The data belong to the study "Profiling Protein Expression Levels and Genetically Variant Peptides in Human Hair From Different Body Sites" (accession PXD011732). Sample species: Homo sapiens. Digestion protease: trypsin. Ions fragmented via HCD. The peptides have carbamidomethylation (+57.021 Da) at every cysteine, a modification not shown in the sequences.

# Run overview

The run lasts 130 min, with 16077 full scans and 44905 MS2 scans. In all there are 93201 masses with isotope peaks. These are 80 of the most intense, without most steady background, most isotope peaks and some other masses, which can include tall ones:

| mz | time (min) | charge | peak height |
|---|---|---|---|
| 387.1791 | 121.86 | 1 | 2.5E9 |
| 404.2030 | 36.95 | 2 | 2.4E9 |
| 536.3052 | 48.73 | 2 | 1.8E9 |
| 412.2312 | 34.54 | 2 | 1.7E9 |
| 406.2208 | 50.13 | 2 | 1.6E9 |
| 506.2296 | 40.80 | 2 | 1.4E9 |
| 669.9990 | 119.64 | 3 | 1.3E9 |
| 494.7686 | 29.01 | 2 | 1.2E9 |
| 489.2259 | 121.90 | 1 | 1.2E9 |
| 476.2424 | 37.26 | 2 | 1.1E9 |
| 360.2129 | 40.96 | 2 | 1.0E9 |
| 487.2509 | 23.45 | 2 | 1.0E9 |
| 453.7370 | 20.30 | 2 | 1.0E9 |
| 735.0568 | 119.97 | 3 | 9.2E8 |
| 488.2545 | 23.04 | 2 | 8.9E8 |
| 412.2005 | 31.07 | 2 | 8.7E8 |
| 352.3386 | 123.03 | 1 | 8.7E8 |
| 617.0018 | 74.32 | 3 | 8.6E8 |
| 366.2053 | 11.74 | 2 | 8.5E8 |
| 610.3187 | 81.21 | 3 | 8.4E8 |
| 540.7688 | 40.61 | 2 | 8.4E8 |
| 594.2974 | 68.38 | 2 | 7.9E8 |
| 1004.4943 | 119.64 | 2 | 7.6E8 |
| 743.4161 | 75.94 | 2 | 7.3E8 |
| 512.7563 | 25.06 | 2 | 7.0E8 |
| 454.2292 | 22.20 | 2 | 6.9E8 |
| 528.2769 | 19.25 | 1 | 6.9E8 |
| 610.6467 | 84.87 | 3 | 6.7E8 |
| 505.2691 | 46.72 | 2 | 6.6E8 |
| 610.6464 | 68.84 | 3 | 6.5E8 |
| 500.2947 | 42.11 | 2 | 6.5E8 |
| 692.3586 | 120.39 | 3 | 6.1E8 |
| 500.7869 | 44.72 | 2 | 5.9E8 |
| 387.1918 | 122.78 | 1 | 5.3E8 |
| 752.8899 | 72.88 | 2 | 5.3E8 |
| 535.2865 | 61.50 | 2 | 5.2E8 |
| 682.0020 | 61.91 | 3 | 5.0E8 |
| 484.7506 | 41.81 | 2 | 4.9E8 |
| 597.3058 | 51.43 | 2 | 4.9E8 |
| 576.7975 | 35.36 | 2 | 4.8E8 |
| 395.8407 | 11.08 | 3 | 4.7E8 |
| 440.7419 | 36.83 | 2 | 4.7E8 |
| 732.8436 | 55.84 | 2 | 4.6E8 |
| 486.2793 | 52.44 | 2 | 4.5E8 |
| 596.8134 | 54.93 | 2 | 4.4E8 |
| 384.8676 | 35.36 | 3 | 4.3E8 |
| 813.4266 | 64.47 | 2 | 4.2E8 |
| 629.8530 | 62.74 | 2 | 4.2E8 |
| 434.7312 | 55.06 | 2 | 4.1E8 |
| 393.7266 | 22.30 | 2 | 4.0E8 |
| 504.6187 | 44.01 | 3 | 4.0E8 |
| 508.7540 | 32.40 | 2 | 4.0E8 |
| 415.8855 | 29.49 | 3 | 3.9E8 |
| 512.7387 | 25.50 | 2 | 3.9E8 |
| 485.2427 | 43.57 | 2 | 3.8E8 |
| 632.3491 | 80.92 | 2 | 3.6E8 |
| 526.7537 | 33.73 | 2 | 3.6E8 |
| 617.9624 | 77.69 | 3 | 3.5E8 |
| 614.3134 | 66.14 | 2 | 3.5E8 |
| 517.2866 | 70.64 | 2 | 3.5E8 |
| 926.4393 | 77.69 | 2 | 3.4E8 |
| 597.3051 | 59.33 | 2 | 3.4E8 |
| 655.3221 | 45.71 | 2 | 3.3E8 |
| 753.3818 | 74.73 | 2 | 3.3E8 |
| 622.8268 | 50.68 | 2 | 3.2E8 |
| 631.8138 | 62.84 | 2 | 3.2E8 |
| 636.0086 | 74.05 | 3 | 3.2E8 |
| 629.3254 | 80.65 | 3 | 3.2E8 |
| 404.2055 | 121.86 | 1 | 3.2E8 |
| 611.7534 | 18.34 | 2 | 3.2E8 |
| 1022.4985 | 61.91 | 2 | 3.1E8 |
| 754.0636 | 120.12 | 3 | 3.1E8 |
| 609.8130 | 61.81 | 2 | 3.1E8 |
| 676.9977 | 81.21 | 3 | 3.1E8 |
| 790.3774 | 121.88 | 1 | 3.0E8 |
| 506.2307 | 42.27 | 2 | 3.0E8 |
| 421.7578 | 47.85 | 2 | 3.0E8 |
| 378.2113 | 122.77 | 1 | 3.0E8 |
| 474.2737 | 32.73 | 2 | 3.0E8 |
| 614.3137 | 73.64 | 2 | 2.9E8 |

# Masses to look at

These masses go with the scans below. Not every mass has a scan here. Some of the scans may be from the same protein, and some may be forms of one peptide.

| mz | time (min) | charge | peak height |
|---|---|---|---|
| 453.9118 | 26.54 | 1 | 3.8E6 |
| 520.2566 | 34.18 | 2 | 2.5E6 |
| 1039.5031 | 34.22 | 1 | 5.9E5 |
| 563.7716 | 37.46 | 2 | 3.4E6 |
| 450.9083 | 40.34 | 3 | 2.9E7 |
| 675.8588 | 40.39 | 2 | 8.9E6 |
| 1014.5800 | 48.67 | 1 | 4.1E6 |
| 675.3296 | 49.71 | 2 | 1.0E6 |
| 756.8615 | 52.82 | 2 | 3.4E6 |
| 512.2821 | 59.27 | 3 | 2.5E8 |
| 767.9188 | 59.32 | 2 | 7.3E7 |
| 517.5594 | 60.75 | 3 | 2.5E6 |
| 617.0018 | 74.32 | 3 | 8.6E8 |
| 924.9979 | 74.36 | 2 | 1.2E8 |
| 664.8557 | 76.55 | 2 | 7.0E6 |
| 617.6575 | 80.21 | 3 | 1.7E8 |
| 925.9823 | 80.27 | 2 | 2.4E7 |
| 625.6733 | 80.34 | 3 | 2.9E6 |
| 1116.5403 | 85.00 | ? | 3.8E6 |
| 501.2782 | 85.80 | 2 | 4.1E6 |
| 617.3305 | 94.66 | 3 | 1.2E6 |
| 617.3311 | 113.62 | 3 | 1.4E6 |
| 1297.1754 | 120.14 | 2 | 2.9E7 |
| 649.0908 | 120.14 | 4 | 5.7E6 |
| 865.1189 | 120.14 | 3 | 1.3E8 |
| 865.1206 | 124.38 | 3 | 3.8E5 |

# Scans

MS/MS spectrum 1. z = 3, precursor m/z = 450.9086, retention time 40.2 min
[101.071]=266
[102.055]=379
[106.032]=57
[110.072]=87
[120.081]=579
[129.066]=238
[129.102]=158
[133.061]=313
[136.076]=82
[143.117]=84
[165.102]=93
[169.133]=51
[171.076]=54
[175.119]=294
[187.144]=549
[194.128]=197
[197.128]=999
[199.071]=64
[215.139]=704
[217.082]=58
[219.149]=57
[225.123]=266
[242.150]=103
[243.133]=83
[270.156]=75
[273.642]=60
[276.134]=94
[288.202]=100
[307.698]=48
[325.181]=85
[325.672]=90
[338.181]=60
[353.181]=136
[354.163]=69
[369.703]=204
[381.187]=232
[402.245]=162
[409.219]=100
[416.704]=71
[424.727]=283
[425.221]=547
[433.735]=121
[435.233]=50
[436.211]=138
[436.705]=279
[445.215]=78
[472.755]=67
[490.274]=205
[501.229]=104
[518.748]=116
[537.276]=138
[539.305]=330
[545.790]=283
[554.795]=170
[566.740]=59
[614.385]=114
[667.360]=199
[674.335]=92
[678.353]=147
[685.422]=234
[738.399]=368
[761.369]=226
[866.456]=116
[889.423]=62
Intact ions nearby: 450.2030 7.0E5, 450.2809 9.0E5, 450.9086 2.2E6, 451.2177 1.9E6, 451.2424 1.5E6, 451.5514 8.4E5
Plausible peptides:
1. EIELQAQHNLR: very high
What each peak is:
[101.071]=266 immonium Q
[102.055]=379 a1
[106.032]=57 unassigned
[110.072]=87 immonium H
[120.081]=579 unassigned
[129.066]=238 unassigned
[129.102]=158 unassigned
[133.061]=313 unassigned
[136.076]=82 unassigned
[143.117]=84 unassigned
[165.102]=93 unassigned
[169.133]=51 unassigned
[171.076]=54 unassigned
[175.119]=294 y1
[187.144]=549 unassigned
[194.128]=197 unassigned
[197.128]=999 unassigned
[199.071]=64 unassigned
[215.139]=704 a2
[217.082]=58 unassigned
[219.149]=57 unassigned
[225.123]=266 b2-H2O
[242.150]=103 internal-LQ
[243.133]=83 b2
[270.156]=75 y4^2
[273.642]=60 unassigned
[276.134]=94 unassigned
[288.202]=100 y2
[307.698]=48 unassigned
[325.181]=85 unassigned
[325.672]=90 y5-NH3^2
[338.181]=60 unassigned
[353.181]=136 unassigned
[354.163]=69 b3-H2O
[369.703]=204 y6^2
[381.187]=232 unassigned
[402.245]=162 y3
[409.219]=100 unassigned
[416.704]=71 unassigned
[424.727]=283 unassigned
[425.221]=547 y7-NH3^2
[433.735]=121 y7^2
[435.233]=50 unassigned
[436.211]=138 unassigned
[436.705]=279 unassigned
[445.215]=78 unassigned
[472.755]=67 unassigned
[490.274]=205 y8^2
[501.229]=104 unassigned
[518.748]=116 unassigned
[537.276]=138 unassigned
[539.305]=330 y4
[545.790]=283 y9-H2O^2
[554.795]=170 y9^2
[566.740]=59 unassigned
[614.385]=114 unassigned
[667.360]=199 y5
[674.335]=92 unassigned
[678.353]=147 unassigned
[685.422]=234 unassigned
[738.399]=368 y6
[761.369]=226 unassigned
[866.456]=116 y7
[889.423]=62 unassigned

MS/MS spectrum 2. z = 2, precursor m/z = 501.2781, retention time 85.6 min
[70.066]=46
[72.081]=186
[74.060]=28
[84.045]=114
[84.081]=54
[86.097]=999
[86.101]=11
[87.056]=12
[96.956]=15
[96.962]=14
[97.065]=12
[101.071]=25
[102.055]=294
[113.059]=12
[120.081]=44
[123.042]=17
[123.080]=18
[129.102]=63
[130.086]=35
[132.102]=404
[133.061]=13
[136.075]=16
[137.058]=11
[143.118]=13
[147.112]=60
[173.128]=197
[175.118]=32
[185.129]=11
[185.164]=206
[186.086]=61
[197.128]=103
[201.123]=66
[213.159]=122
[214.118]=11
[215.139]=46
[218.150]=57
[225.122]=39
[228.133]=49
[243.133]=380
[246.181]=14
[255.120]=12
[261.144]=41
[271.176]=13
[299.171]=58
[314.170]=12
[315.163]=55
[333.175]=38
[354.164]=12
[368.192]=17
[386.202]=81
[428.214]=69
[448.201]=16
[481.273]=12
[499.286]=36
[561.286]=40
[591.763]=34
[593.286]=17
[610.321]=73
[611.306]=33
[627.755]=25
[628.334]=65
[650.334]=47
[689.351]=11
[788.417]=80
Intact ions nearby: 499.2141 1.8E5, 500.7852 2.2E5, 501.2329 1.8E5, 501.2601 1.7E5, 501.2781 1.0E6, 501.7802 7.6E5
Plausible peptides:
1. TVNALEIEL: very high
What each peak is:
[70.066]=46 unassigned
[72.081]=186 immonium V
[74.060]=28 a1
[84.045]=114 immonium E-H2O
[84.081]=54 unassigned
[86.097]=999 immonium L/I
[86.101]=11 unassigned
[87.056]=12 immonium N
[96.956]=15 unassigned
[96.962]=14 unassigned
[97.065]=12 unassigned
[101.071]=25 unassigned
[102.055]=294 immonium E
[113.059]=12 unassigned
[120.081]=44 unassigned
[123.042]=17 unassigned
[123.080]=18 unassigned
[129.102]=63 unassigned
[130.086]=35 unassigned
[132.102]=404 y1
[133.061]=13 unassigned
[136.075]=16 unassigned
[137.058]=11 unassigned
[143.118]=13 unassigned
[147.112]=60 unassigned
[173.128]=197 a2
[175.118]=32 unassigned
[185.129]=11 internal-AL
[185.164]=206 unassigned
[186.086]=61 internal-NA
[197.128]=103 unassigned
[201.123]=66 b2
[213.159]=122 unassigned
[214.118]=11 internal-VN
[215.139]=46 unassigned
[218.150]=57 unassigned
[225.122]=39 unassigned
[228.133]=49 unassigned
[243.133]=380 y2-H2O
[246.181]=14 unassigned
[255.120]=12 unassigned
[261.144]=41 y2
[271.176]=13 unassigned
[299.171]=58 internal-NAL
[314.170]=12 internal-ALE
[315.163]=55 b3
[333.175]=38 unassigned
[354.164]=12 unassigned
[368.192]=17 b4-H2O
[386.202]=81 b4
[428.214]=69 internal-NALE
[448.201]=16 unassigned
[481.273]=12 b5-H2O
[499.286]=36 b5
[561.286]=40 unassigned
[591.763]=34 unassigned
[593.286]=17 unassigned
[610.321]=73 b6-H2O
[611.306]=33 b6-NH3
[627.755]=25 unassigned
[628.334]=65 b6
[650.334]=47 unassigned
[689.351]=11 unassigned
[788.417]=80 unassigned

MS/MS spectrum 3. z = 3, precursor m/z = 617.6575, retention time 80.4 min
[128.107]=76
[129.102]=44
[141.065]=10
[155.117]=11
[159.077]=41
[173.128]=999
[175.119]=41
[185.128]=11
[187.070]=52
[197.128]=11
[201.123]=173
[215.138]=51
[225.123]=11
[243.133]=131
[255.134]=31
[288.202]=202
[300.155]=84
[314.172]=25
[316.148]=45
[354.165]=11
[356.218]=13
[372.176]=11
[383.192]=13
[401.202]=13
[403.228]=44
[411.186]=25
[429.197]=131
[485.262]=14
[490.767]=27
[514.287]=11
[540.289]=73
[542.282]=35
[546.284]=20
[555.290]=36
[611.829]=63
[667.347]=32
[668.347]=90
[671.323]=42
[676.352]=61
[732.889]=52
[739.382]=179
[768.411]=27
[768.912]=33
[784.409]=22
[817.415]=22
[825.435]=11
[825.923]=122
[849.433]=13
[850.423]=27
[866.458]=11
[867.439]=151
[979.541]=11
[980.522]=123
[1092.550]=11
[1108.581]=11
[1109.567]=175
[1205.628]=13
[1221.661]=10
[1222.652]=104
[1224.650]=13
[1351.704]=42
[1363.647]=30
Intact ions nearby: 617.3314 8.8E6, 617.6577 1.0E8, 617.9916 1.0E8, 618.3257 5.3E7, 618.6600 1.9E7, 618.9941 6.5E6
Plausible peptides:
1. TVN[Deamidated]ALEIELQAQHN[Deamidated]LR: very high
What each peak is:
[128.107]=76 unassigned
[129.102]=44 unassigned
[141.065]=10 unassigned
[155.117]=11 unassigned
[159.077]=41 internal-N[Deamidated]A-CO
[173.128]=999 a2
[175.119]=41 y1
[185.128]=11 internal-AL
[187.070]=52 internal-N[Deamidated]A
[197.128]=11 unassigned
[201.123]=173 b2
[215.138]=51 internal-LE-CO
[225.123]=11 internal-LE-H2O
[243.133]=131 internal-LE
[255.134]=31 unassigned
[288.202]=202 y2
[300.155]=84 internal-N[Deamidated]AL
[314.172]=25 internal-ALE
[316.148]=45 b3
[354.165]=11 internal-EIE-H2O
[356.218]=13 internal-LEI
[372.176]=11 internal-EIE
[383.192]=13 unassigned
[401.202]=13 unassigned
[403.228]=44 y3
[411.186]=25 unassigned
[429.197]=131 internal-N[Deamidated]ALE
[485.262]=14 internal-LEIE
[490.767]=27 y8^2
[514.287]=11 unassigned
[540.289]=73 y4
[542.282]=35 unassigned
[546.284]=20 y9-H2O^2
[555.290]=36 y9^2
[611.829]=63 y10^2
[667.347]=32 y11-H2O^2
[668.347]=90 y5
[671.323]=42 unassigned
[676.352]=61 y11^2
[732.889]=52 y12^2
[739.382]=179 y6
[768.411]=27 y13^2
[768.912]=33 y13^2 13C
[784.409]=22 unassigned
[817.415]=22 y14-NH3^2
[825.435]=11 unassigned
[825.923]=122 y14^2
[849.433]=13 unassigned
[850.423]=27 y7-NH3
[866.458]=11 y15-H2O^2
[867.439]=151 y7
[979.541]=11 unassigned
[980.522]=123 y8
[1092.550]=11 y9-NH3
[1108.581]=11 unassigned
[1109.567]=175 y9
[1205.628]=13 y10-NH3
[1221.661]=10 unassigned
[1222.652]=104 y10
[1224.650]=13 unassigned
[1351.704]=42 y11
[1363.647]=30 unassigned

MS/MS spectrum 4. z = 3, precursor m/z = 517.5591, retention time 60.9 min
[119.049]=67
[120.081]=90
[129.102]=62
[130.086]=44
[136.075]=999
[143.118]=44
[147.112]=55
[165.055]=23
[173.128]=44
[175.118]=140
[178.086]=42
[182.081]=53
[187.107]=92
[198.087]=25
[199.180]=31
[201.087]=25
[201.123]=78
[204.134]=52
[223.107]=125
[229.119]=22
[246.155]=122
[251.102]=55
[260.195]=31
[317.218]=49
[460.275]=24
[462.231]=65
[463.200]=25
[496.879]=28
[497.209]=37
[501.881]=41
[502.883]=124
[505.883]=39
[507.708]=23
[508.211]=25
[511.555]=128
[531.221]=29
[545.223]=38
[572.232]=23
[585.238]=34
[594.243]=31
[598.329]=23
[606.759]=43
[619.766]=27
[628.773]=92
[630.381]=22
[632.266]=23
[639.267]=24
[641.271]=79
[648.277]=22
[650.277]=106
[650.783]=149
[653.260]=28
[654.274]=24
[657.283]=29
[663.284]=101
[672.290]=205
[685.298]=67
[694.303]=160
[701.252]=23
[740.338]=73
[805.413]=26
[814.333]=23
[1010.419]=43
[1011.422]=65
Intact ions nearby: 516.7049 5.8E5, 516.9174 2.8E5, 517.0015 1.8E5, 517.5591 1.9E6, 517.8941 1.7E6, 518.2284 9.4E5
Plausible peptides:
1. YSLENTLTESEAR and a calcium ion in place of two protons (+37.947 Da), position not fixed by the fragments: high
What each peak is:
[119.049]=67 unassigned
[120.081]=90 unassigned
[129.102]=62 unassigned
[130.086]=44 unassigned
[136.075]=999 immonium Y
[143.118]=44 unassigned
[147.112]=55 unassigned
[165.055]=23 unassigned
[173.128]=44 internal-SL-CO
[175.118]=140 y1
[178.086]=42 unassigned
[182.081]=53 unassigned
[187.107]=92 unassigned
[198.087]=25 unassigned
[199.180]=31 unassigned
[201.087]=25 internal-EA
[201.123]=78 internal-SL
[204.134]=52 unassigned
[223.107]=125 a2
[229.119]=22 unassigned
[246.155]=122 y2
[251.102]=55 b2
[260.195]=31 unassigned
[317.218]=49 unassigned
[460.275]=24 unassigned
[462.231]=65 y4
[463.200]=25 unassigned
[496.879]=28 unassigned
[497.209]=37 unassigned
[501.881]=41 unassigned
[502.883]=124 unassigned
[505.883]=39 unassigned
[507.708]=23 unassigned
[508.211]=25 unassigned
[511.555]=128 parent-H2O^3
[531.221]=29 unassigned
[545.223]=38 unassigned
[572.232]=23 unassigned
[585.238]=34 y10-H2O^2
[594.243]=31 y10^2
[598.329]=23 unassigned
[606.759]=43 unassigned
[619.766]=27 unassigned
[628.773]=92 unassigned
[630.381]=22 unassigned
[632.266]=23 unassigned
[639.267]=24 unassigned
[641.271]=79 unassigned
[648.277]=22 unassigned
[650.277]=106 unassigned
[650.783]=149 y11^2
[653.260]=28 unassigned
[654.274]=24 unassigned
[657.283]=29 unassigned
[663.284]=101 unassigned
[672.290]=205 unassigned
[685.298]=67 y12-H2O^2
[694.303]=160 y12^2
[701.252]=23 unassigned
[740.338]=73 unassigned
[805.413]=26 unassigned
[814.333]=23 unassigned
[1010.419]=43 unassigned
[1011.422]=65 unassigned

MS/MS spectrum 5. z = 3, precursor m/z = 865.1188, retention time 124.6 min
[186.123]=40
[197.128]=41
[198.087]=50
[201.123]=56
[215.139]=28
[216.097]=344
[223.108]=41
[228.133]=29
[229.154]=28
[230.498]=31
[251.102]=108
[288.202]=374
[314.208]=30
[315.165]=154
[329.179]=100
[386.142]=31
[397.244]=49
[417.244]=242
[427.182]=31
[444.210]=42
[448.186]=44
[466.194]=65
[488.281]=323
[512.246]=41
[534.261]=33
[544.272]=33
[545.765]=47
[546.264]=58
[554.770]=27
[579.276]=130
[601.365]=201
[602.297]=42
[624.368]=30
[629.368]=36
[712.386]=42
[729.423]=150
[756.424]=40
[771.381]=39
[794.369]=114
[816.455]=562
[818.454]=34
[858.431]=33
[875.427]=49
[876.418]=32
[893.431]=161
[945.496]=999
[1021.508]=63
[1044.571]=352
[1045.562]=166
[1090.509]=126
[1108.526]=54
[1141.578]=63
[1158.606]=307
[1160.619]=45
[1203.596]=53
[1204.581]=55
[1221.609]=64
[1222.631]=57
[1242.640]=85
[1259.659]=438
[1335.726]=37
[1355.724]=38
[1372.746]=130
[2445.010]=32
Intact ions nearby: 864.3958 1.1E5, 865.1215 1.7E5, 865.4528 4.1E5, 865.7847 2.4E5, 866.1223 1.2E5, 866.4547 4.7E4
Plausible peptides:
1. YSSQLSQVQSLITNVESQLAEIR: very high
What each peak is:
[186.123]=40 unassigned
[197.128]=41 internal-IT-H2O
[198.087]=50 internal-SQ-H2O
[201.123]=56 internal-LS
[215.139]=28 internal-IT
[216.097]=344 internal-SQ
[223.108]=41 a2
[228.133]=29 internal-QV
[229.154]=28 unassigned
[230.498]=31 unassigned
[251.102]=108 b2
[288.202]=374 y2
[314.208]=30 internal-SLI
[315.165]=154 internal-SQV
[329.179]=100 internal-SQL
[386.142]=31 unassigned
[397.244]=49 unassigned
[417.244]=242 y3
[427.182]=31 unassigned
[444.210]=42 internal-TNVE
[448.186]=44 b4-H2O
[466.194]=65 b4
[488.281]=323 y4
[512.246]=41 unassigned
[534.261]=33 unassigned
[544.272]=33 unassigned
[545.765]=47 unassigned
[546.264]=58 unassigned
[554.770]=27 unassigned
[579.276]=130 b5
[601.365]=201 y5
[602.297]=42 unassigned
[624.368]=30 unassigned
[629.368]=36 unassigned
[712.386]=42 unassigned
[729.423]=150 y6
[756.424]=40 unassigned
[771.381]=39 unassigned
[794.369]=114 b7
[816.455]=562 y7
[818.454]=34 unassigned
[858.431]=33 unassigned
[875.427]=49 b8-H2O
[876.418]=32 unassigned
[893.431]=161 b8
[945.496]=999 y8
[1021.508]=63 unassigned
[1044.571]=352 y9
[1045.562]=166 unassigned
[1090.509]=126 b10-H2O
[1108.526]=54 b10
[1141.578]=63 y10-NH3
[1158.606]=307 y10
[1160.619]=45 unassigned
[1203.596]=53 b11-H2O
[1204.581]=55 b11-NH3
[1221.609]=64 b11
[1222.631]=57 unassigned
[1242.640]=85 y11-NH3
[1259.659]=438 y11
[1335.726]=37 unassigned
[1355.724]=38 y12-NH3
[1372.746]=130 y12
[2445.010]=32 unassigned

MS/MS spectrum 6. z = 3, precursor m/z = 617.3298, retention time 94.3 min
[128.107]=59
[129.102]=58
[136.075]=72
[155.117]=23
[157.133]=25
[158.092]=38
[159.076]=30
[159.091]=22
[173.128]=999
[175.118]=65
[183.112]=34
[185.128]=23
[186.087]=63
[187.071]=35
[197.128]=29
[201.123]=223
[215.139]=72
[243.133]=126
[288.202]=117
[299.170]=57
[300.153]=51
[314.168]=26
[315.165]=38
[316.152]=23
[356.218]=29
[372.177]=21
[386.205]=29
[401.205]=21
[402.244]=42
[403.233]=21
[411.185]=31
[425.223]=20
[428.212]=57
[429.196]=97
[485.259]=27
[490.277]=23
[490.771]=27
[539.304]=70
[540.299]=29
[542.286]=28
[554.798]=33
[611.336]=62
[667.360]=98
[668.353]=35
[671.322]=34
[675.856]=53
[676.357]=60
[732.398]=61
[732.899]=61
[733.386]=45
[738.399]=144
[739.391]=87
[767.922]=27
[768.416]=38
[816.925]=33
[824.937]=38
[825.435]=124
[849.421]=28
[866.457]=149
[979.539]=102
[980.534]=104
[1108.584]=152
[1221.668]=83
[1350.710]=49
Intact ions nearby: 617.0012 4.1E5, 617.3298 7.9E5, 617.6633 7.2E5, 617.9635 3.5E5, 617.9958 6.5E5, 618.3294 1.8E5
Against scan 3, the neutral mass is about 0.98 Da lighter. Recurring here: that scan's b2, b3, y1 and y2. Shifted by that mass: that scan's y3 to 402.24, y4 to 539.30, y5 to 667.36, y6 to 738.40, y7 to 866.46.
Plausible peptides:
1. TVN[Deamidated]ALEIELQAQHNLR: high
What each peak is:
[128.107]=59 unassigned
[129.102]=58 unassigned
[136.075]=72 unassigned
[155.117]=23 unassigned
[157.133]=25 internal-AL-CO
[158.092]=38 y1-NH3
[159.076]=30 internal-N[Deamidated]A-CO
[159.091]=22 unassigned
[173.128]=999 a2
[175.118]=65 y1
[183.112]=34 b2-H2O
[185.128]=23 internal-AL
[186.087]=63 unassigned
[187.071]=35 internal-N[Deamidated]A
[197.128]=29 unassigned
[201.123]=223 b2
[215.139]=72 internal-LE-CO
[243.133]=126 internal-LE
[288.202]=117 y2
[299.170]=57 unassigned
[300.153]=51 internal-N[Deamidated]AL
[314.168]=26 internal-ALE
[315.165]=38 unassigned
[316.152]=23 b3
[356.218]=29 internal-LEI
[372.177]=21 internal-EIE
[386.205]=29 unassigned
[401.205]=21 unassigned
[402.244]=42 y3
[403.233]=21 unassigned
[411.185]=31 unassigned
[425.223]=20 y7-NH3^2
[428.212]=57 unassigned
[429.196]=97 internal-N[Deamidated]ALE
[485.259]=27 internal-LEIE
[490.277]=23 y8^2
[490.771]=27 unassigned
[539.304]=70 y4
[540.299]=29 unassigned
[542.286]=28 unassigned
[554.798]=33 y9^2
[611.336]=62 y10^2
[667.360]=98 y5
[668.353]=35 unassigned
[671.322]=34 unassigned
[675.856]=53 y11^2
[676.357]=60 y11^2 13C
[732.398]=61 y12^2
[732.899]=61 y12^2 13C
[733.386]=45 unassigned
[738.399]=144 y6
[739.391]=87 unassigned
[767.922]=27 y13^2
[768.416]=38 unassigned
[816.925]=33 y14-NH3^2
[824.937]=38 unassigned
[825.435]=124 y14^2
[849.421]=28 y7-NH3
[866.457]=149 y7
[979.539]=102 y8
[980.534]=104 y8 13C
[1108.584]=152 y9
[1221.668]=83 y10
[1350.710]=49 y11

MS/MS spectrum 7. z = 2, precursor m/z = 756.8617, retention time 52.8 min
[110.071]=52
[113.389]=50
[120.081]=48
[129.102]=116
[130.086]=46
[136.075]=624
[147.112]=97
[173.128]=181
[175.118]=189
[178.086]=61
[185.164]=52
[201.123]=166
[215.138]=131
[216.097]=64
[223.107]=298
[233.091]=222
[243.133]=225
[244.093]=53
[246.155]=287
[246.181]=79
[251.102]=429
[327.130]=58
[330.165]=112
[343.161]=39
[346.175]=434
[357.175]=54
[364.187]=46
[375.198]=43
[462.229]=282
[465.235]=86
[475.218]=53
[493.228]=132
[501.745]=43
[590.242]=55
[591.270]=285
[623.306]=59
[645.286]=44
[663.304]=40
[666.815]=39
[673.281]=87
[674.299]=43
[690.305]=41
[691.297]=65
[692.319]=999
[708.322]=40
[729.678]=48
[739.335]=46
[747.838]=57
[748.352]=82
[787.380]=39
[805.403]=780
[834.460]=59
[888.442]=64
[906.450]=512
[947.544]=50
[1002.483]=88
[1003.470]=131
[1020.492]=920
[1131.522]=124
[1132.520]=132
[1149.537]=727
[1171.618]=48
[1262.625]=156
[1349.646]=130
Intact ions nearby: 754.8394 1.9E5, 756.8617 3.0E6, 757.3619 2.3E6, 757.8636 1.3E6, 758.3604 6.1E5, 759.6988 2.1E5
Against scan 4, the neutral mass is about 37.95 Da lighter. The peaks in common include scan 4's b2, y1, y2 and y4.
Plausible peptides:
1. YSLENTLTESEAR: very high
What each peak is:
[110.071]=52 unassigned
[113.389]=50 unassigned
[120.081]=48 unassigned
[129.102]=116 unassigned
[130.086]=46 unassigned
[136.075]=624 immonium Y
[147.112]=97 unassigned
[173.128]=181 internal-SL-CO
[175.118]=189 y1
[178.086]=61 unassigned
[185.164]=52 unassigned
[201.123]=166 internal-SL
[215.138]=131 internal-TL
[216.097]=64 internal-NT
[223.107]=298 a2
[233.091]=222 b2-H2O
[243.133]=225 internal-LE
[244.093]=53 internal-EN
[246.155]=287 y2
[246.181]=79 unassigned
[251.102]=429 b2
[327.130]=58 unassigned
[330.165]=112 internal-SLE
[343.161]=39 unassigned
[346.175]=434 b3-H2O
[357.175]=54 internal-LEN
[364.187]=46 b3
[375.198]=43 y3
[462.229]=282 y4
[465.235]=86 a4
[475.218]=53 b4-H2O
[493.228]=132 b4
[501.745]=43 y9-H2O^2
[590.242]=55 b5-NH3
[591.270]=285 y5
[623.306]=59 y11-NH3^2
[645.286]=44 unassigned
[663.304]=40 unassigned
[666.815]=39 y12-NH3^2
[673.281]=87 unassigned
[674.299]=43 unassigned
[690.305]=41 b6-H2O
[691.297]=65 b6-NH3
[692.319]=999 y6
[708.322]=40 b6
[729.678]=48 unassigned
[739.335]=46 unassigned
[747.838]=57 unassigned
[748.352]=82 parent-NH3^2
[787.380]=39 unassigned
[805.403]=780 y7
[834.460]=59 unassigned
[888.442]=64 y8-H2O
[906.450]=512 y8
[947.544]=50 unassigned
[1002.483]=88 y9-H2O
[1003.470]=131 y9-NH3
[1020.492]=920 y9
[1131.522]=124 y10-H2O
[1132.520]=132 y10-H2O 13C
[1149.537]=727 y10
[1171.618]=48 unassigned
[1262.625]=156 y11
[1349.646]=130 y12

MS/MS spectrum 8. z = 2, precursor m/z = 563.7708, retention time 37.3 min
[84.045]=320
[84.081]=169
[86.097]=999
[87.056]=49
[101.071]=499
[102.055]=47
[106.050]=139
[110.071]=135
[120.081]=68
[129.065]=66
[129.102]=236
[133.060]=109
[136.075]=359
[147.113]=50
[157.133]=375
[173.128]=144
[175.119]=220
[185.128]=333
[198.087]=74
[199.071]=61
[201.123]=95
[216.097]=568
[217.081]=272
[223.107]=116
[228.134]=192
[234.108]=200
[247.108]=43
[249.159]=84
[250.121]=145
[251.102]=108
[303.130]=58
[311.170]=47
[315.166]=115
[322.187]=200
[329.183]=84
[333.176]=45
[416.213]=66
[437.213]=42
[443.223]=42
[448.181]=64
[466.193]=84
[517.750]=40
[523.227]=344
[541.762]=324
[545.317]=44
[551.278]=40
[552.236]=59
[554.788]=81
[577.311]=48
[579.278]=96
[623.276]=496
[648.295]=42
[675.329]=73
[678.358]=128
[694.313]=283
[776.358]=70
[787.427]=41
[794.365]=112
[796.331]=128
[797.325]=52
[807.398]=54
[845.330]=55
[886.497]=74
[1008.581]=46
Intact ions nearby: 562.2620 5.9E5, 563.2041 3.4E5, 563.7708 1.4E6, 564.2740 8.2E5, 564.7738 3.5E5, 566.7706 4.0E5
Relative to scan 5, this peptide measures about 1466.81 Da lighter. Shared peaks include scan 5's b2, b4, b5 and b7.
Plausible peptides:
1. YSSQLSQVQS: very high
What each peak is:
[84.045]=320 immonium Q-NH3
[84.081]=169 unassigned
[86.097]=999 immonium L/I
[87.056]=49 unassigned
[101.071]=499 immonium Q
[102.055]=47 unassigned
[106.050]=139 y1
[110.071]=135 unassigned
[120.081]=68 unassigned
[129.065]=66 unassigned
[129.102]=236 unassigned
[133.060]=109 unassigned
[136.075]=359 immonium Y
[147.113]=50 unassigned
[157.133]=375 unassigned
[173.128]=144 unassigned
[175.119]=220 unassigned
[185.128]=333 unassigned
[198.087]=74 unassigned
[199.071]=61 unassigned
[201.123]=95 unassigned
[216.097]=568 y2-H2O
[217.081]=272 y2-NH3
[223.107]=116 a2
[228.134]=192 unassigned
[234.108]=200 y2
[247.108]=43 unassigned
[249.159]=84 unassigned
[250.121]=145 unassigned
[251.102]=108 b2
[303.130]=58 internal-SSQ
[311.170]=47 internal-SQL-H2O
[315.166]=115 y3-H2O
[322.187]=200 unassigned
[329.183]=84 internal-SQL
[333.176]=45 y3
[416.213]=66 internal-SSQL
[437.213]=42 unassigned
[443.223]=42 y4-H2O
[448.181]=64 b4-H2O
[466.193]=84 b4
[517.750]=40 unassigned
[523.227]=344 unassigned
[541.762]=324 unassigned
[545.317]=44 unassigned
[551.278]=40 a5
[552.236]=59 unassigned
[554.788]=81 unassigned
[577.311]=48 unassigned
[579.278]=96 b5
[623.276]=496 unassigned
[648.295]=42 b6-H2O
[675.329]=73 unassigned
[678.358]=128 unassigned
[694.313]=283 unassigned
[776.358]=70 b7-H2O
[787.427]=41 unassigned
[794.365]=112 b7
[796.331]=128 unassigned
[797.325]=52 unassigned
[807.398]=54 unassigned
[845.330]=55 unassigned
[886.497]=74 unassigned
[1008.581]=46 unassigned

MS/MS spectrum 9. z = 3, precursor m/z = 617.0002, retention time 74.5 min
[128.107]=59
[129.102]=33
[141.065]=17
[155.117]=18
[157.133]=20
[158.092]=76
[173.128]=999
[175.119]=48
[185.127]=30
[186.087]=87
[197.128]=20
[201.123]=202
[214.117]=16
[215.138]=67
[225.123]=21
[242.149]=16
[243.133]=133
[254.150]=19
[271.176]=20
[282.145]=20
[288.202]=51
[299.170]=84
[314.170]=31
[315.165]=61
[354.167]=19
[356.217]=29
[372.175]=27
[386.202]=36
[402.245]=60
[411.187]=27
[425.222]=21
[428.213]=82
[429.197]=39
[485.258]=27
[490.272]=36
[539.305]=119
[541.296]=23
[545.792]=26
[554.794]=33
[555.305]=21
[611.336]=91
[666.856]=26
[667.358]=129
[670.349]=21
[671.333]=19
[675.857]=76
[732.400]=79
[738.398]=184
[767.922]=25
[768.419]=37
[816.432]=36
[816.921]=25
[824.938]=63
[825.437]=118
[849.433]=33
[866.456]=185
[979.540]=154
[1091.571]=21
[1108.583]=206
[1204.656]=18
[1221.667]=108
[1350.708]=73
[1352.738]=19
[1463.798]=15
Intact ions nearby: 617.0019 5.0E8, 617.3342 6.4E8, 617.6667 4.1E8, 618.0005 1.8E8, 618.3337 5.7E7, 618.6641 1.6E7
Compared with scan 6, this peptide measures about 0.99 Da lighter. Recurring here: that scan's y9, y9^2, y10, y10^2, y11, y11^2, y12^2 and y13^2. Shifted by that mass, divided by the ion's charge: scan 6's b3 to 315.17, y14^2 to 824.94.
Plausible peptides:
1. TVNALEIELQAQHNLR: very high
What each peak is:
[128.107]=59 unassigned
[129.102]=33 unassigned
[141.065]=17 unassigned
[155.117]=18 unassigned
[157.133]=20 internal-AL-CO
[158.092]=76 y1-NH3
[173.128]=999 a2
[175.119]=48 y1
[185.127]=30 internal-AL
[186.087]=87 internal-NA
[197.128]=20 unassigned
[201.123]=202 b2
[214.117]=16 internal-VN
[215.138]=67 internal-LE-CO
[225.123]=21 internal-LE-H2O
[242.149]=16 internal-LQ
[243.133]=133 internal-LE
[254.150]=19 unassigned
[271.176]=20 y2-NH3
[282.145]=20 unassigned
[288.202]=51 y2
[299.170]=84 internal-NAL
[314.170]=31 internal-ALE
[315.165]=61 b3
[354.167]=19 internal-EIE-H2O
[356.217]=29 internal-LEI
[372.175]=27 internal-EIE
[386.202]=36 b4
[402.245]=60 y3
[411.187]=27 unassigned
[425.222]=21 y7-NH3^2
[428.213]=82 internal-NALE
[429.197]=39 unassigned
[485.258]=27 internal-LEIE
[490.272]=36 y8^2
[539.305]=119 y4
[541.296]=23 unassigned
[545.792]=26 y9-H2O^2
[554.794]=33 y9^2
[555.305]=21 unassigned
[611.336]=91 y10^2
[666.856]=26 y11-H2O^2
[667.358]=129 y5
[670.349]=21 unassigned
[671.333]=19 unassigned
[675.857]=76 y11^2
[732.400]=79 y12^2
[738.398]=184 y6
[767.922]=25 y13^2
[768.419]=37 y13^2 13C
[816.432]=36 y14-NH3^2
[816.921]=25 unassigned
[824.938]=63 y14^2
[825.437]=118 y14^2 13C
[849.433]=33 y7-NH3
[866.456]=185 y7
[979.540]=154 y8
[1091.571]=21 unassigned
[1108.583]=206 y9
[1204.656]=18 unassigned
[1221.667]=108 y10
[1350.708]=73 y11
[1352.738]=19 unassigned
[1463.798]=15 y12

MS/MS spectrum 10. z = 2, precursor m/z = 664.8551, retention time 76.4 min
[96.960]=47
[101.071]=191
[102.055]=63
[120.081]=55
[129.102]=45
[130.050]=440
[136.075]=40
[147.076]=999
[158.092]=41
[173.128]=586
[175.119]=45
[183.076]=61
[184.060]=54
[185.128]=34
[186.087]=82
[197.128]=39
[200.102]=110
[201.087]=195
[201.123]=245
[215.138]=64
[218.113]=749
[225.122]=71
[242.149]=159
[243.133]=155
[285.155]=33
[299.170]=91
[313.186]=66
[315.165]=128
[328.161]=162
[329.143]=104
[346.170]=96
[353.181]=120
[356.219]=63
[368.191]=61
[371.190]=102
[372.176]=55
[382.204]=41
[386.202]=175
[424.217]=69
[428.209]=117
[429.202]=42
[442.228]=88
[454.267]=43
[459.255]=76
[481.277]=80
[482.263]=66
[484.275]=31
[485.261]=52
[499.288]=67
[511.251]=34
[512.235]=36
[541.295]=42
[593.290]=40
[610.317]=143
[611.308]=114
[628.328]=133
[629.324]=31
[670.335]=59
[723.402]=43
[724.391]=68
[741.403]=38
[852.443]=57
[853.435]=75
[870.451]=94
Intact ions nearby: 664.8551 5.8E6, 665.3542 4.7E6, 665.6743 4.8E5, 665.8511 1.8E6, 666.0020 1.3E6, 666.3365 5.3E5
Against scan 2, this peptide measures about 327.15 Da heavier. Recurring here: that scan's b2, b3, b4, b5 and b6. Moved by the same mass: scan 2's y1 to 459.26 (y4 here).
Plausible peptides:
1. TVNALEIELQAQ: very high
What each peak is:
[96.960]=47 unassigned
[101.071]=191 immonium Q
[102.055]=63 immonium E
[120.081]=55 unassigned
[129.102]=45 unassigned
[130.050]=440 y1-NH3
[136.075]=40 unassigned
[147.076]=999 y1
[158.092]=41 internal-NA-CO
[173.128]=586 a2
[175.119]=45 unassigned
[183.076]=61 unassigned
[184.060]=54 unassigned
[185.128]=34 internal-AL
[186.087]=82 internal-NA
[197.128]=39 unassigned
[200.102]=110 y2-H2O
[201.087]=195 y2-NH3
[201.123]=245 b2
[215.138]=64 internal-LE-CO
[218.113]=749 y2
[225.122]=71 internal-LE-H2O
[242.149]=159 internal-LQ
[243.133]=155 internal-LE
[285.155]=33 internal-VNA
[299.170]=91 internal-NAL
[313.186]=66 internal-LQA
[315.165]=128 b3
[328.161]=162 y3-H2O
[329.143]=104 y3-NH3
[346.170]=96 y3
[353.181]=120 internal-ELQ-H2O
[356.219]=63 internal-LEI
[368.191]=61 b4-H2O
[371.190]=102 internal-ELQ
[372.176]=55 internal-EIE
[382.204]=41 unassigned
[386.202]=175 b4
[424.217]=69 unassigned
[428.209]=117 internal-NALE
[429.202]=42 unassigned
[442.228]=88 y4-NH3
[454.267]=43 unassigned
[459.255]=76 y4
[481.277]=80 b5-H2O
[482.263]=66 b5-NH3
[484.275]=31 internal-IELQ
[485.261]=52 internal-LEIE
[499.288]=67 b5
[511.251]=34 unassigned
[512.235]=36 unassigned
[541.295]=42 unassigned
[593.290]=40 unassigned
[610.317]=143 b6-H2O
[611.308]=114 unassigned
[628.328]=133 b6
[629.324]=31 unassigned
[670.335]=59 unassigned
[723.402]=43 b7-H2O
[724.391]=68 b7-NH3
[741.403]=38 unassigned
[852.443]=57 b8-H2O
[853.435]=75 b8-NH3
[870.451]=94 b8

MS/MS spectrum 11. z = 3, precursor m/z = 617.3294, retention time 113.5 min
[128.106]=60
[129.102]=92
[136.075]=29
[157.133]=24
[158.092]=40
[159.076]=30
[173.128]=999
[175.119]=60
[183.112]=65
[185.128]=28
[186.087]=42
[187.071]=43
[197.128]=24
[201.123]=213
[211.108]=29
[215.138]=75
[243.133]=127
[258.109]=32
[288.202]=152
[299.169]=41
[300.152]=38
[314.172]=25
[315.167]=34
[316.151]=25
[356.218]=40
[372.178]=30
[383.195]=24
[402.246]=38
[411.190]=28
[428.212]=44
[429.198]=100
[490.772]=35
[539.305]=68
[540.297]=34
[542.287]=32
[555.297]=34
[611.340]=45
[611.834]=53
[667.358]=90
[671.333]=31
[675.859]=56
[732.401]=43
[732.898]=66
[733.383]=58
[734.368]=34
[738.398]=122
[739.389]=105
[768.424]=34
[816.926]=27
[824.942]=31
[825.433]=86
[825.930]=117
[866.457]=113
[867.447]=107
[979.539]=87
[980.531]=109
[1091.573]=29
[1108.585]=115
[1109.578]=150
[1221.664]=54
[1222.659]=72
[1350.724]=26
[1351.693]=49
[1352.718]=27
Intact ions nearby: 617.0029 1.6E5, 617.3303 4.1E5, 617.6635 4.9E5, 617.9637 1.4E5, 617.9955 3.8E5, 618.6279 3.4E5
Same precursor as scan 6, but 19 min later. A modification may sit on another residue here, which would move the fragments between the two sites. The peaks in common include scan 6's b2, y1, y2, y3, y4, y5, y6 and y14^2.
Plausible peptides:
1. TVNALEIELQ[Deamidated]AQHNLR: moderate
2. TVNALEIELQAQ[Deamidated]HNLR: very low
Too few site-determining ions to place the modification firmly.
What each peak is under the best match:
[128.106]=60 unassigned
[129.102]=92 unassigned
[136.075]=29 unassigned
[157.133]=24 internal-AL-CO
[158.092]=40 y1-NH3
[159.076]=30 unassigned
[173.128]=999 a2
[175.119]=60 y1
[183.112]=65 b2-H2O
[185.128]=28 internal-AL
[186.087]=42 internal-NA
[187.071]=43 unassigned
[197.128]=24 unassigned
[201.123]=213 b2
[211.108]=29 unassigned
[215.138]=75 internal-LE-CO
[243.133]=127 internal-LE
[258.109]=32 unassigned
[288.202]=152 y2
[299.169]=41 unassigned
[300.152]=38 unassigned
[314.172]=25 internal-ALE
[315.167]=34 b3
[316.151]=25 unassigned
[356.218]=40 internal-LEI
[372.178]=30 internal-EIE
[383.195]=24 unassigned
[402.246]=38 y3
[411.190]=28 unassigned
[428.212]=44 internal-NALE
[429.198]=100 unassigned
[490.772]=35 y8^2
[539.305]=68 y4
[540.297]=34 unassigned
[542.287]=32 unassigned
[555.297]=34 y9^2
[611.340]=45 unassigned
[611.834]=53 y10^2
[667.358]=90 y5
[671.333]=31 unassigned
[675.859]=56 unassigned
[732.401]=43 unassigned
[732.898]=66 y12^2
[733.383]=58 unassigned
[734.368]=34 unassigned
[738.398]=122 y6
[739.389]=105 unassigned
[768.424]=34 y13^2
[816.926]=27 y14-NH3^2
[824.942]=31 unassigned
[825.433]=86 y14^2
[825.930]=117 y14^2 13C
[866.457]=113 y15-NH3^2
[867.447]=107 y7
[979.539]=87 unassigned
[980.531]=109 y8
[1091.573]=29 y9-H2O
[1108.585]=115 unassigned
[1109.578]=150 y9
[1221.664]=54 unassigned
[1222.659]=72 y10
[1350.724]=26 unassigned
[1351.693]=49 y11
[1352.718]=27 unassigned

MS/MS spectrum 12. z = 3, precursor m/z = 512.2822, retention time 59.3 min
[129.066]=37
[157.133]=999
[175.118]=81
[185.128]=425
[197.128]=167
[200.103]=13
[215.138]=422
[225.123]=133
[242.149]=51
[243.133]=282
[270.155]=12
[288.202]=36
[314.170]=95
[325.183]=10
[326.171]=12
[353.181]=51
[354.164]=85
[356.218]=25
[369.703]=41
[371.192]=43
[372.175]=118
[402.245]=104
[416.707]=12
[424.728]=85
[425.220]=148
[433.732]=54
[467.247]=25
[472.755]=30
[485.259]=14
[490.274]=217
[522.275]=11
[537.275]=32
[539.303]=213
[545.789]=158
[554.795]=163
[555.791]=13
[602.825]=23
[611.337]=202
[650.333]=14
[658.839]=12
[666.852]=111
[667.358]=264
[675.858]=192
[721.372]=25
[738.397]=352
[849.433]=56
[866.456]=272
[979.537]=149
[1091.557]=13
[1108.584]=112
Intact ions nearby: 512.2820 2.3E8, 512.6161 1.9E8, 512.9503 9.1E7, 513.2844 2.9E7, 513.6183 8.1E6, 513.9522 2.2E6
Compared with scan 1, the neutral mass is about 184.12 Da heavier. Shared peaks include that scan's y4^2, y5, y6, y6^2, y7, y7^2, y8^2 and y9^2.
Plausible peptides:
1. ALEIELQAQHNLR: very high
What each peak is:
[129.066]=37 unassigned
[157.133]=999 a2
[175.118]=81 y1
[185.128]=425 b2
[197.128]=167 unassigned
[200.103]=13 internal-QA
[215.138]=422 internal-LE-CO
[225.123]=133 internal-LE-H2O
[242.149]=51 internal-LQ
[243.133]=282 internal-LE
[270.155]=12 y4^2
[288.202]=36 y2
[314.170]=95 b3
[325.183]=10 unassigned
[326.171]=12 unassigned
[353.181]=51 internal-ELQ-H2O
[354.164]=85 internal-EIE-H2O
[356.218]=25 internal-LEI
[369.703]=41 y6^2
[371.192]=43 internal-ELQ
[372.175]=118 internal-EIE
[402.245]=104 y3
[416.707]=12 unassigned
[424.728]=85 unassigned
[425.220]=148 y7-NH3^2
[433.732]=54 y7^2
[467.247]=25 unassigned
[472.755]=30 unassigned
[485.259]=14 internal-LEIE
[490.274]=217 y8^2
[522.275]=11 y4-NH3
[537.275]=32 unassigned
[539.303]=213 y4
[545.789]=158 y9-H2O^2
[554.795]=163 y9^2
[555.791]=13 unassigned
[602.825]=23 y10-NH3^2
[611.337]=202 y10^2
[650.333]=14 y5-NH3
[658.839]=12 unassigned
[666.852]=111 y11-H2O^2
[667.358]=264 y5
[675.858]=192 y11^2
[721.372]=25 y6-NH3
[738.397]=352 y6
[849.433]=56 y7-NH3
[866.456]=272 y7
[979.537]=149 y8
[1091.557]=13 y9-NH3
[1108.584]=112 y9

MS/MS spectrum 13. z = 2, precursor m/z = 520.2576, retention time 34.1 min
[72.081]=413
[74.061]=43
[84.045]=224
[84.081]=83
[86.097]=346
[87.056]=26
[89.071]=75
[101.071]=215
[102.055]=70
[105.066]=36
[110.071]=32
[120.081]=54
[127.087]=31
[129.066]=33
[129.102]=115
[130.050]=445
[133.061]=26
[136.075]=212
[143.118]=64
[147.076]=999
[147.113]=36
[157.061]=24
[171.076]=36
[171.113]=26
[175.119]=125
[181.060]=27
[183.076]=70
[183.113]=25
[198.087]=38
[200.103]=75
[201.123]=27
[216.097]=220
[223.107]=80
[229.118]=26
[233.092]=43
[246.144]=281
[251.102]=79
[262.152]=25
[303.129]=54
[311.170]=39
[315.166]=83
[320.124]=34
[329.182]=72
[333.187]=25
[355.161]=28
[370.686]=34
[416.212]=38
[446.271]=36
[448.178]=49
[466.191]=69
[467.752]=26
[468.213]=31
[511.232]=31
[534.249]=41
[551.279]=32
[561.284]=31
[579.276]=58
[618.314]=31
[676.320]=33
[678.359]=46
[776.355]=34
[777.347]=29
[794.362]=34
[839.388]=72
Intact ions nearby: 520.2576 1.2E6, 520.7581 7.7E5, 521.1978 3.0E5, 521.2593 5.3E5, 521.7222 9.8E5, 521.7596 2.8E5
Against scan 8, this peptide measures about 87.03 Da lighter. The peaks in common include scan 8's b2, b4, b5 and b7. Moved by the same mass: that scan's y2 to 147.08 (y1 here), y3 to 246.14 (y2 here).
Plausible peptides:
1. YSSQLSQVQ: very high
What each peak is:
[72.081]=413 immonium V
[74.061]=43 unassigned
[84.045]=224 immonium Q-NH3
[84.081]=83 unassigned
[86.097]=346 immonium L/I
[87.056]=26 unassigned
[89.071]=75 unassigned
[101.071]=215 immonium Q
[102.055]=70 unassigned
[105.066]=36 unassigned
[110.071]=32 unassigned
[120.081]=54 unassigned
[127.087]=31 unassigned
[129.066]=33 y1-H2O
[129.102]=115 unassigned
[130.050]=445 y1-NH3
[133.061]=26 unassigned
[136.075]=212 immonium Y
[143.118]=64 unassigned
[147.076]=999 y1
[147.113]=36 unassigned
[157.061]=24 unassigned
[171.076]=36 unassigned
[171.113]=26 unassigned
[175.119]=125 unassigned
[181.060]=27 unassigned
[183.076]=70 unassigned
[183.113]=25 internal-LS-H2O
[198.087]=38 internal-SQ-H2O
[200.103]=75 unassigned
[201.123]=27 internal-LS
[216.097]=220 internal-SQ
[223.107]=80 a2
[229.118]=26 y2-NH3
[233.092]=43 b2-H2O
[246.144]=281 y2
[251.102]=79 b2
[262.152]=25 unassigned
[303.129]=54 internal-SSQ
[311.170]=39 internal-SQL-H2O
[315.166]=83 internal-SQV
[320.124]=34 b3-H2O
[329.182]=72 internal-SQL
[333.187]=25 unassigned
[355.161]=28 unassigned
[370.686]=34 unassigned
[416.212]=38 internal-SSQL
[446.271]=36 unassigned
[448.178]=49 b4-H2O
[466.191]=69 b4
[467.752]=26 unassigned
[468.213]=31 unassigned
[511.232]=31 unassigned
[534.249]=41 unassigned
[551.279]=32 a5
[561.284]=31 unassigned
[579.276]=58 b5
[618.314]=31 unassigned
[676.320]=33 unassigned
[678.359]=46 unassigned
[776.355]=34 b7-H2O
[777.347]=29 unassigned
[794.362]=34 b7
[839.388]=72 unassigned

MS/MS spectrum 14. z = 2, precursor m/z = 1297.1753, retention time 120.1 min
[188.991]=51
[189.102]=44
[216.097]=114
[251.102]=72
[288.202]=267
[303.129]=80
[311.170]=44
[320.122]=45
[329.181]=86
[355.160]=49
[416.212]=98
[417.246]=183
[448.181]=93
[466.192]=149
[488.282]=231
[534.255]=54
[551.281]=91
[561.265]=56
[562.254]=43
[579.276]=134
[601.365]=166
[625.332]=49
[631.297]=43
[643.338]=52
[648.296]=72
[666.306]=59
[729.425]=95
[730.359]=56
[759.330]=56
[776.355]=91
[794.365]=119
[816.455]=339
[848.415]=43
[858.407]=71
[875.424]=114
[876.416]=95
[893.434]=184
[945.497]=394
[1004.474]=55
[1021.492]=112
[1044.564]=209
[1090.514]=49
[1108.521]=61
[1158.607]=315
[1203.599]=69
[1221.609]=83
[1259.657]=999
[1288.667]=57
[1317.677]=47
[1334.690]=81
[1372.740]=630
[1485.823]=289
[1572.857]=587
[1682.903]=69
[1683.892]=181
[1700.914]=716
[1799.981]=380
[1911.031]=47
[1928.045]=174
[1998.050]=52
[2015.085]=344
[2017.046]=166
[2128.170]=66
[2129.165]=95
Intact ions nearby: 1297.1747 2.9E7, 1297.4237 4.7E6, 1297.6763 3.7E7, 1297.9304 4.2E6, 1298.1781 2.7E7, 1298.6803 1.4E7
The same neutral mass as scan 5, in a different charge state, but 4 min earlier. Recurring here: that scan's y5, y6, y7, y8, y9, y10, y11 and y12.
Plausible peptides:
1. YSSQLSQVQSLITNVESQLAEIR: very high
What each peak is:
[188.991]=51 unassigned
[189.102]=44 unassigned
[216.097]=114 internal-SQ
[251.102]=72 b2
[288.202]=267 y2
[303.129]=80 internal-SSQ
[311.170]=44 internal-SQL-H2O
[320.122]=45 b3-H2O
[329.181]=86 internal-SQL
[355.160]=49 unassigned
[416.212]=98 internal-SSQL
[417.246]=183 y3
[448.181]=93 b4-H2O
[466.192]=149 b4
[488.282]=231 y4
[534.255]=54 unassigned
[551.281]=91 a5
[561.265]=56 b5-H2O
[562.254]=43 b5-NH3
[579.276]=134 b5
[601.365]=166 y5
[625.332]=49 unassigned
[631.297]=43 unassigned
[643.338]=52 unassigned
[648.296]=72 b6-H2O
[666.306]=59 b6
[729.425]=95 y6
[730.359]=56 unassigned
[759.330]=56 unassigned
[776.355]=91 b7-H2O
[794.365]=119 b7
[816.455]=339 y7
[848.415]=43 unassigned
[858.407]=71 unassigned
[875.424]=114 b8-H2O
[876.416]=95 b8-NH3
[893.434]=184 b8
[945.497]=394 y8
[1004.474]=55 b9-NH3
[1021.492]=112 b9
[1044.564]=209 y9
[1090.514]=49 b10-H2O
[1108.521]=61 b10
[1158.607]=315 y10
[1203.599]=69 b11-H2O
[1221.609]=83 b11
[1259.657]=999 y11
[1288.667]=57 parent-NH3^2
[1317.677]=47 b12-NH3
[1334.690]=81 b12
[1372.740]=630 y12
[1485.823]=289 y13
[1572.857]=587 y14
[1682.903]=69 y15-H2O
[1683.892]=181 y15-NH3
[1700.914]=716 y15
[1799.981]=380 y16
[1911.031]=47 unassigned
[1928.045]=174 y17
[1998.050]=52 y18-NH3
[2015.085]=344 y18
[2017.046]=166 unassigned
[2128.170]=66 y19
[2129.165]=95 y19 13C

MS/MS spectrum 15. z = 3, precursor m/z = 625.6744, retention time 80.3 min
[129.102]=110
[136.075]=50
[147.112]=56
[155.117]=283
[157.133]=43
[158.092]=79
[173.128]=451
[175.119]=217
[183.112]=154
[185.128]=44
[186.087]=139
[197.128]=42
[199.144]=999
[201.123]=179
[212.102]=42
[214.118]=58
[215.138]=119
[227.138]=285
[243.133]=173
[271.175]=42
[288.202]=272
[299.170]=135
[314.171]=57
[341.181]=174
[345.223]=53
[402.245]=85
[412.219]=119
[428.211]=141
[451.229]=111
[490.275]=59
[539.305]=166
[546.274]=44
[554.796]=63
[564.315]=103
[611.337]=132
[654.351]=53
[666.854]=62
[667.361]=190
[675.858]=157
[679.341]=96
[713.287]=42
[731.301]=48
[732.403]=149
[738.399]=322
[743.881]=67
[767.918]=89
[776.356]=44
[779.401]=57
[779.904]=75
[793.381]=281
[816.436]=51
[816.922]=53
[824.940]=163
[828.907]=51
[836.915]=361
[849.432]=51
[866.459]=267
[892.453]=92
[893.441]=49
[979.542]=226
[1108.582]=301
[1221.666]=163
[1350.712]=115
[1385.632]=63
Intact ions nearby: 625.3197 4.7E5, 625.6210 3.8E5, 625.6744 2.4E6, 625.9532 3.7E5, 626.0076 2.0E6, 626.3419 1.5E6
Relative to scan 9, the neutral mass is about 26.02 Da heavier. The peaks in common include scan 9's y9^2, y10, y10^2, y11, y11^2, y12^2, y13^2 and y14^2. Shifted by that mass: that scan's b2 to 227.14, b3 to 341.18, b4 to 412.22.
Plausible peptides:
1. [Delta:H(2)C(2)]-TVNALEIELQAQHNLR: moderate
What each peak is:
[129.102]=110 unassigned
[136.075]=50 unassigned
[147.112]=56 unassigned
[155.117]=283 unassigned
[157.133]=43 internal-AL-CO
[158.092]=79 y1-NH3
[173.128]=451 unassigned
[175.119]=217 y1
[183.112]=154 unassigned
[185.128]=44 internal-AL
[186.087]=139 internal-NA
[197.128]=42 unassigned
[199.144]=999 a2
[201.123]=179 unassigned
[212.102]=42 unassigned
[214.118]=58 internal-VN
[215.138]=119 internal-LE-CO
[227.138]=285 b2
[243.133]=173 internal-LE
[271.175]=42 y2-NH3
[288.202]=272 y2
[299.170]=135 internal-NAL
[314.171]=57 internal-ALE
[341.181]=174 b3
[345.223]=53 unassigned
[402.245]=85 y3
[412.219]=119 b4
[428.211]=141 internal-NALE
[451.229]=111 unassigned
[490.275]=59 y8^2
[539.305]=166 y4
[546.274]=44 unassigned
[554.796]=63 y9^2
[564.315]=103 unassigned
[611.337]=132 y10^2
[654.351]=53 b6
[666.854]=62 y11-H2O^2
[667.361]=190 y5
[675.858]=157 y11^2
[679.341]=96 unassigned
[713.287]=42 unassigned
[731.301]=48 unassigned
[732.403]=149 y12^2
[738.399]=322 y6
[743.881]=67 unassigned
[767.918]=89 y13^2
[776.356]=44 unassigned
[779.401]=57 unassigned
[779.904]=75 unassigned
[793.381]=281 unassigned
[816.436]=51 unassigned
[816.922]=53 unassigned
[824.940]=163 y14^2
[828.907]=51 unassigned
[836.915]=361 unassigned
[849.432]=51 y7-NH3
[866.459]=267 y7
[892.453]=92 unassigned
[893.441]=49 unassigned
[979.542]=226 y8
[1108.582]=301 y9
[1221.666]=163 y10
[1350.712]=115 y11
[1385.632]=63 unassigned

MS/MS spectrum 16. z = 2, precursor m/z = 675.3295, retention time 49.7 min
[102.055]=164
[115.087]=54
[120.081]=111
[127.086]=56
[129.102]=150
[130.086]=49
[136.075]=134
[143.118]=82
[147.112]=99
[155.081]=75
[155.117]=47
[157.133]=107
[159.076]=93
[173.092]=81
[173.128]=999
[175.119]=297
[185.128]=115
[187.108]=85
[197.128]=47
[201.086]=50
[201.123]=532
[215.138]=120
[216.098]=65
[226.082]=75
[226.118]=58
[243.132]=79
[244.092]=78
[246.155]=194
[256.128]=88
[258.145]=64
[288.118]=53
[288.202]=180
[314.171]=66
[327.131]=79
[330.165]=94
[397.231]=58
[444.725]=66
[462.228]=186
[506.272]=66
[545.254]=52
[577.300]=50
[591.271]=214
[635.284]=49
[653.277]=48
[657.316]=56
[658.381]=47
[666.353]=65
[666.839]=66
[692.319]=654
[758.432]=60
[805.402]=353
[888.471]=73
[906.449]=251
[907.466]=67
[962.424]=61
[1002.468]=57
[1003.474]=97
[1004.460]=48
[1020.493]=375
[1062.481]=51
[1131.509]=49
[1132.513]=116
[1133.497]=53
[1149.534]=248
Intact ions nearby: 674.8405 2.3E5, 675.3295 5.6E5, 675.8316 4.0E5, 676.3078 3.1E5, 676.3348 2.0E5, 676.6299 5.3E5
Compared with scan 7, this peptide measures about 163.06 Da lighter. Recurring here: that scan's y2, y4, y5, y6, y7, y8, y9 and y10. Shifted by that mass: that scan's b3 to 201.12 (b2 here), b4 to 330.17 (b3 here), b6 to 545.25 (b5 here).
Plausible peptides:
1. SLENTLTESEAR: very high
What each peak is:
[102.055]=164 immonium E
[115.087]=54 unassigned
[120.081]=111 unassigned
[127.086]=56 unassigned
[129.102]=150 unassigned
[130.086]=49 unassigned
[136.075]=134 unassigned
[143.118]=82 unassigned
[147.112]=99 unassigned
[155.081]=75 unassigned
[155.117]=47 unassigned
[157.133]=107 unassigned
[159.076]=93 unassigned
[173.092]=81 internal-EA-CO
[173.128]=999 a2
[175.119]=297 y1
[185.128]=115 unassigned
[187.108]=85 unassigned
[197.128]=47 internal-TL-H2O
[201.086]=50 internal-EA
[201.123]=532 b2
[215.138]=120 internal-TL
[216.098]=65 internal-NT
[226.082]=75 internal-EN-H2O
[226.118]=58 unassigned
[243.132]=79 internal-LE
[244.092]=78 internal-EN
[246.155]=194 y2
[256.128]=88 unassigned
[258.145]=64 unassigned
[288.118]=53 internal-SEA
[288.202]=180 unassigned
[314.171]=66 unassigned
[327.131]=79 unassigned
[330.165]=94 b3
[397.231]=58 unassigned
[444.725]=66 y8-H2O^2
[462.228]=186 y4
[506.272]=66 unassigned
[545.254]=52 b5
[577.300]=50 unassigned
[591.271]=214 y5
[635.284]=49 unassigned
[653.277]=48 unassigned
[657.316]=56 unassigned
[658.381]=47 unassigned
[666.353]=65 unassigned
[666.839]=66 unassigned
[692.319]=654 y6
[758.432]=60 unassigned
[805.402]=353 y7
[888.471]=73 unassigned
[906.449]=251 y8
[907.466]=67 unassigned
[962.424]=61 unassigned
[1002.468]=57 unassigned
[1003.474]=97 y9-NH3
[1004.460]=48 unassigned
[1020.493]=375 y9
[1062.481]=51 unassigned
[1131.509]=49 unassigned
[1132.513]=116 y10-NH3
[1133.497]=53 unassigned
[1149.534]=248 y10

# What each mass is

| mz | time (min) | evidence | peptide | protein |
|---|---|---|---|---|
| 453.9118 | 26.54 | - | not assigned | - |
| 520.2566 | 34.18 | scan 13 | YSSQLSQVQ | KRT33B (or a close relative) |
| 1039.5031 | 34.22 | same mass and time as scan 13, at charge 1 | YSSQLSQVQ | KRT33B (or a close relative) |
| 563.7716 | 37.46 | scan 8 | YSSQLSQVQS | KRT33B (or a close relative) |
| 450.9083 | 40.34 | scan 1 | EIELQAQHNLR | KRT33B (or a close relative) |
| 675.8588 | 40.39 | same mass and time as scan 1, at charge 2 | EIELQAQHNLR | KRT33B (or a close relative) |
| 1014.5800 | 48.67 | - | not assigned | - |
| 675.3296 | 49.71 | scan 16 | SLENTLTESEAR | KRT33B (or a close relative) |
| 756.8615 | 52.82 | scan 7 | YSLENTLTESEAR | KRT33B (or a close relative) |
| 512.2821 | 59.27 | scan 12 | ALEIELQAQHNLR | KRT33B (or a close relative) |
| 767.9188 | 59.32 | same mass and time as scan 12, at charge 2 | ALEIELQAQHNLR | KRT33B (or a close relative) |
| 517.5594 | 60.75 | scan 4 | YSLENTLTESEAR and a calcium ion in place of two protons (+37.947 Da), position not fixed by the fragments | KRT33B (or a close relative) |
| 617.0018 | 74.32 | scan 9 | TVNALEIELQAQHNLR | KRT33B (or a close relative) |
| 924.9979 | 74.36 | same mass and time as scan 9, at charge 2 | TVNALEIELQAQHNLR | KRT33B (or a close relative) |
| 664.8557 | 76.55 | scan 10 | TVNALEIELQAQ | KRT33B (or a close relative) |
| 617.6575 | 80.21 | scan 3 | TVN[Deamidated]ALEIELQAQHN[Deamidated]LR | KRT33B (or a close relative) |
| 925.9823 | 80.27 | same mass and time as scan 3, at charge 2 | TVN[Deamidated]ALEIELQAQHN[Deamidated]LR | KRT33B (or a close relative) |
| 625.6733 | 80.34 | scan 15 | [Delta:H(2)C(2)]-TVNALEIELQAQHNLR (uncertain) | KRT33B (or a close relative), if the peptide is right |
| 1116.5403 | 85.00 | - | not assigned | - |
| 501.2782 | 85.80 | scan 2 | TVNALEIEL | KRT33B (or a close relative) |
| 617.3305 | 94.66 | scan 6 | TVN[Deamidated]ALEIELQAQHNLR | KRT33B (or a close relative) |
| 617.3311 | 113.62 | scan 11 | TVNALEIELQ[Deamidated]AQHNLR (site uncertain) | KRT33B (or a close relative) |
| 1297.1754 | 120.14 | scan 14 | YSSQLSQVQSLITNVESQLAEIR | KRT33B (or a close relative) |
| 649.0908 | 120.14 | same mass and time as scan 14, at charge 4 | YSSQLSQVQSLITNVESQLAEIR | KRT33B (or a close relative) |
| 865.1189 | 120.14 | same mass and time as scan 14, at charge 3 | YSSQLSQVQSLITNVESQLAEIR | KRT33B (or a close relative) |
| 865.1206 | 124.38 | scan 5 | YSSQLSQVQSLITNVESQLAEIR | KRT33B (or a close relative) |

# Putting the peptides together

- Scans 1, 2, 3, 4, 5, 6, 7, 8, 9, 10, 11, 12, 13, 14 and 16: 10 peptides of Keratin, type I cuticular Ha3-II (KRT33B, Q14525). These scans cover residues 278-329 of its 404 residues. 9 of the peptides could also come from a close relative. Scan 15 may belong here too.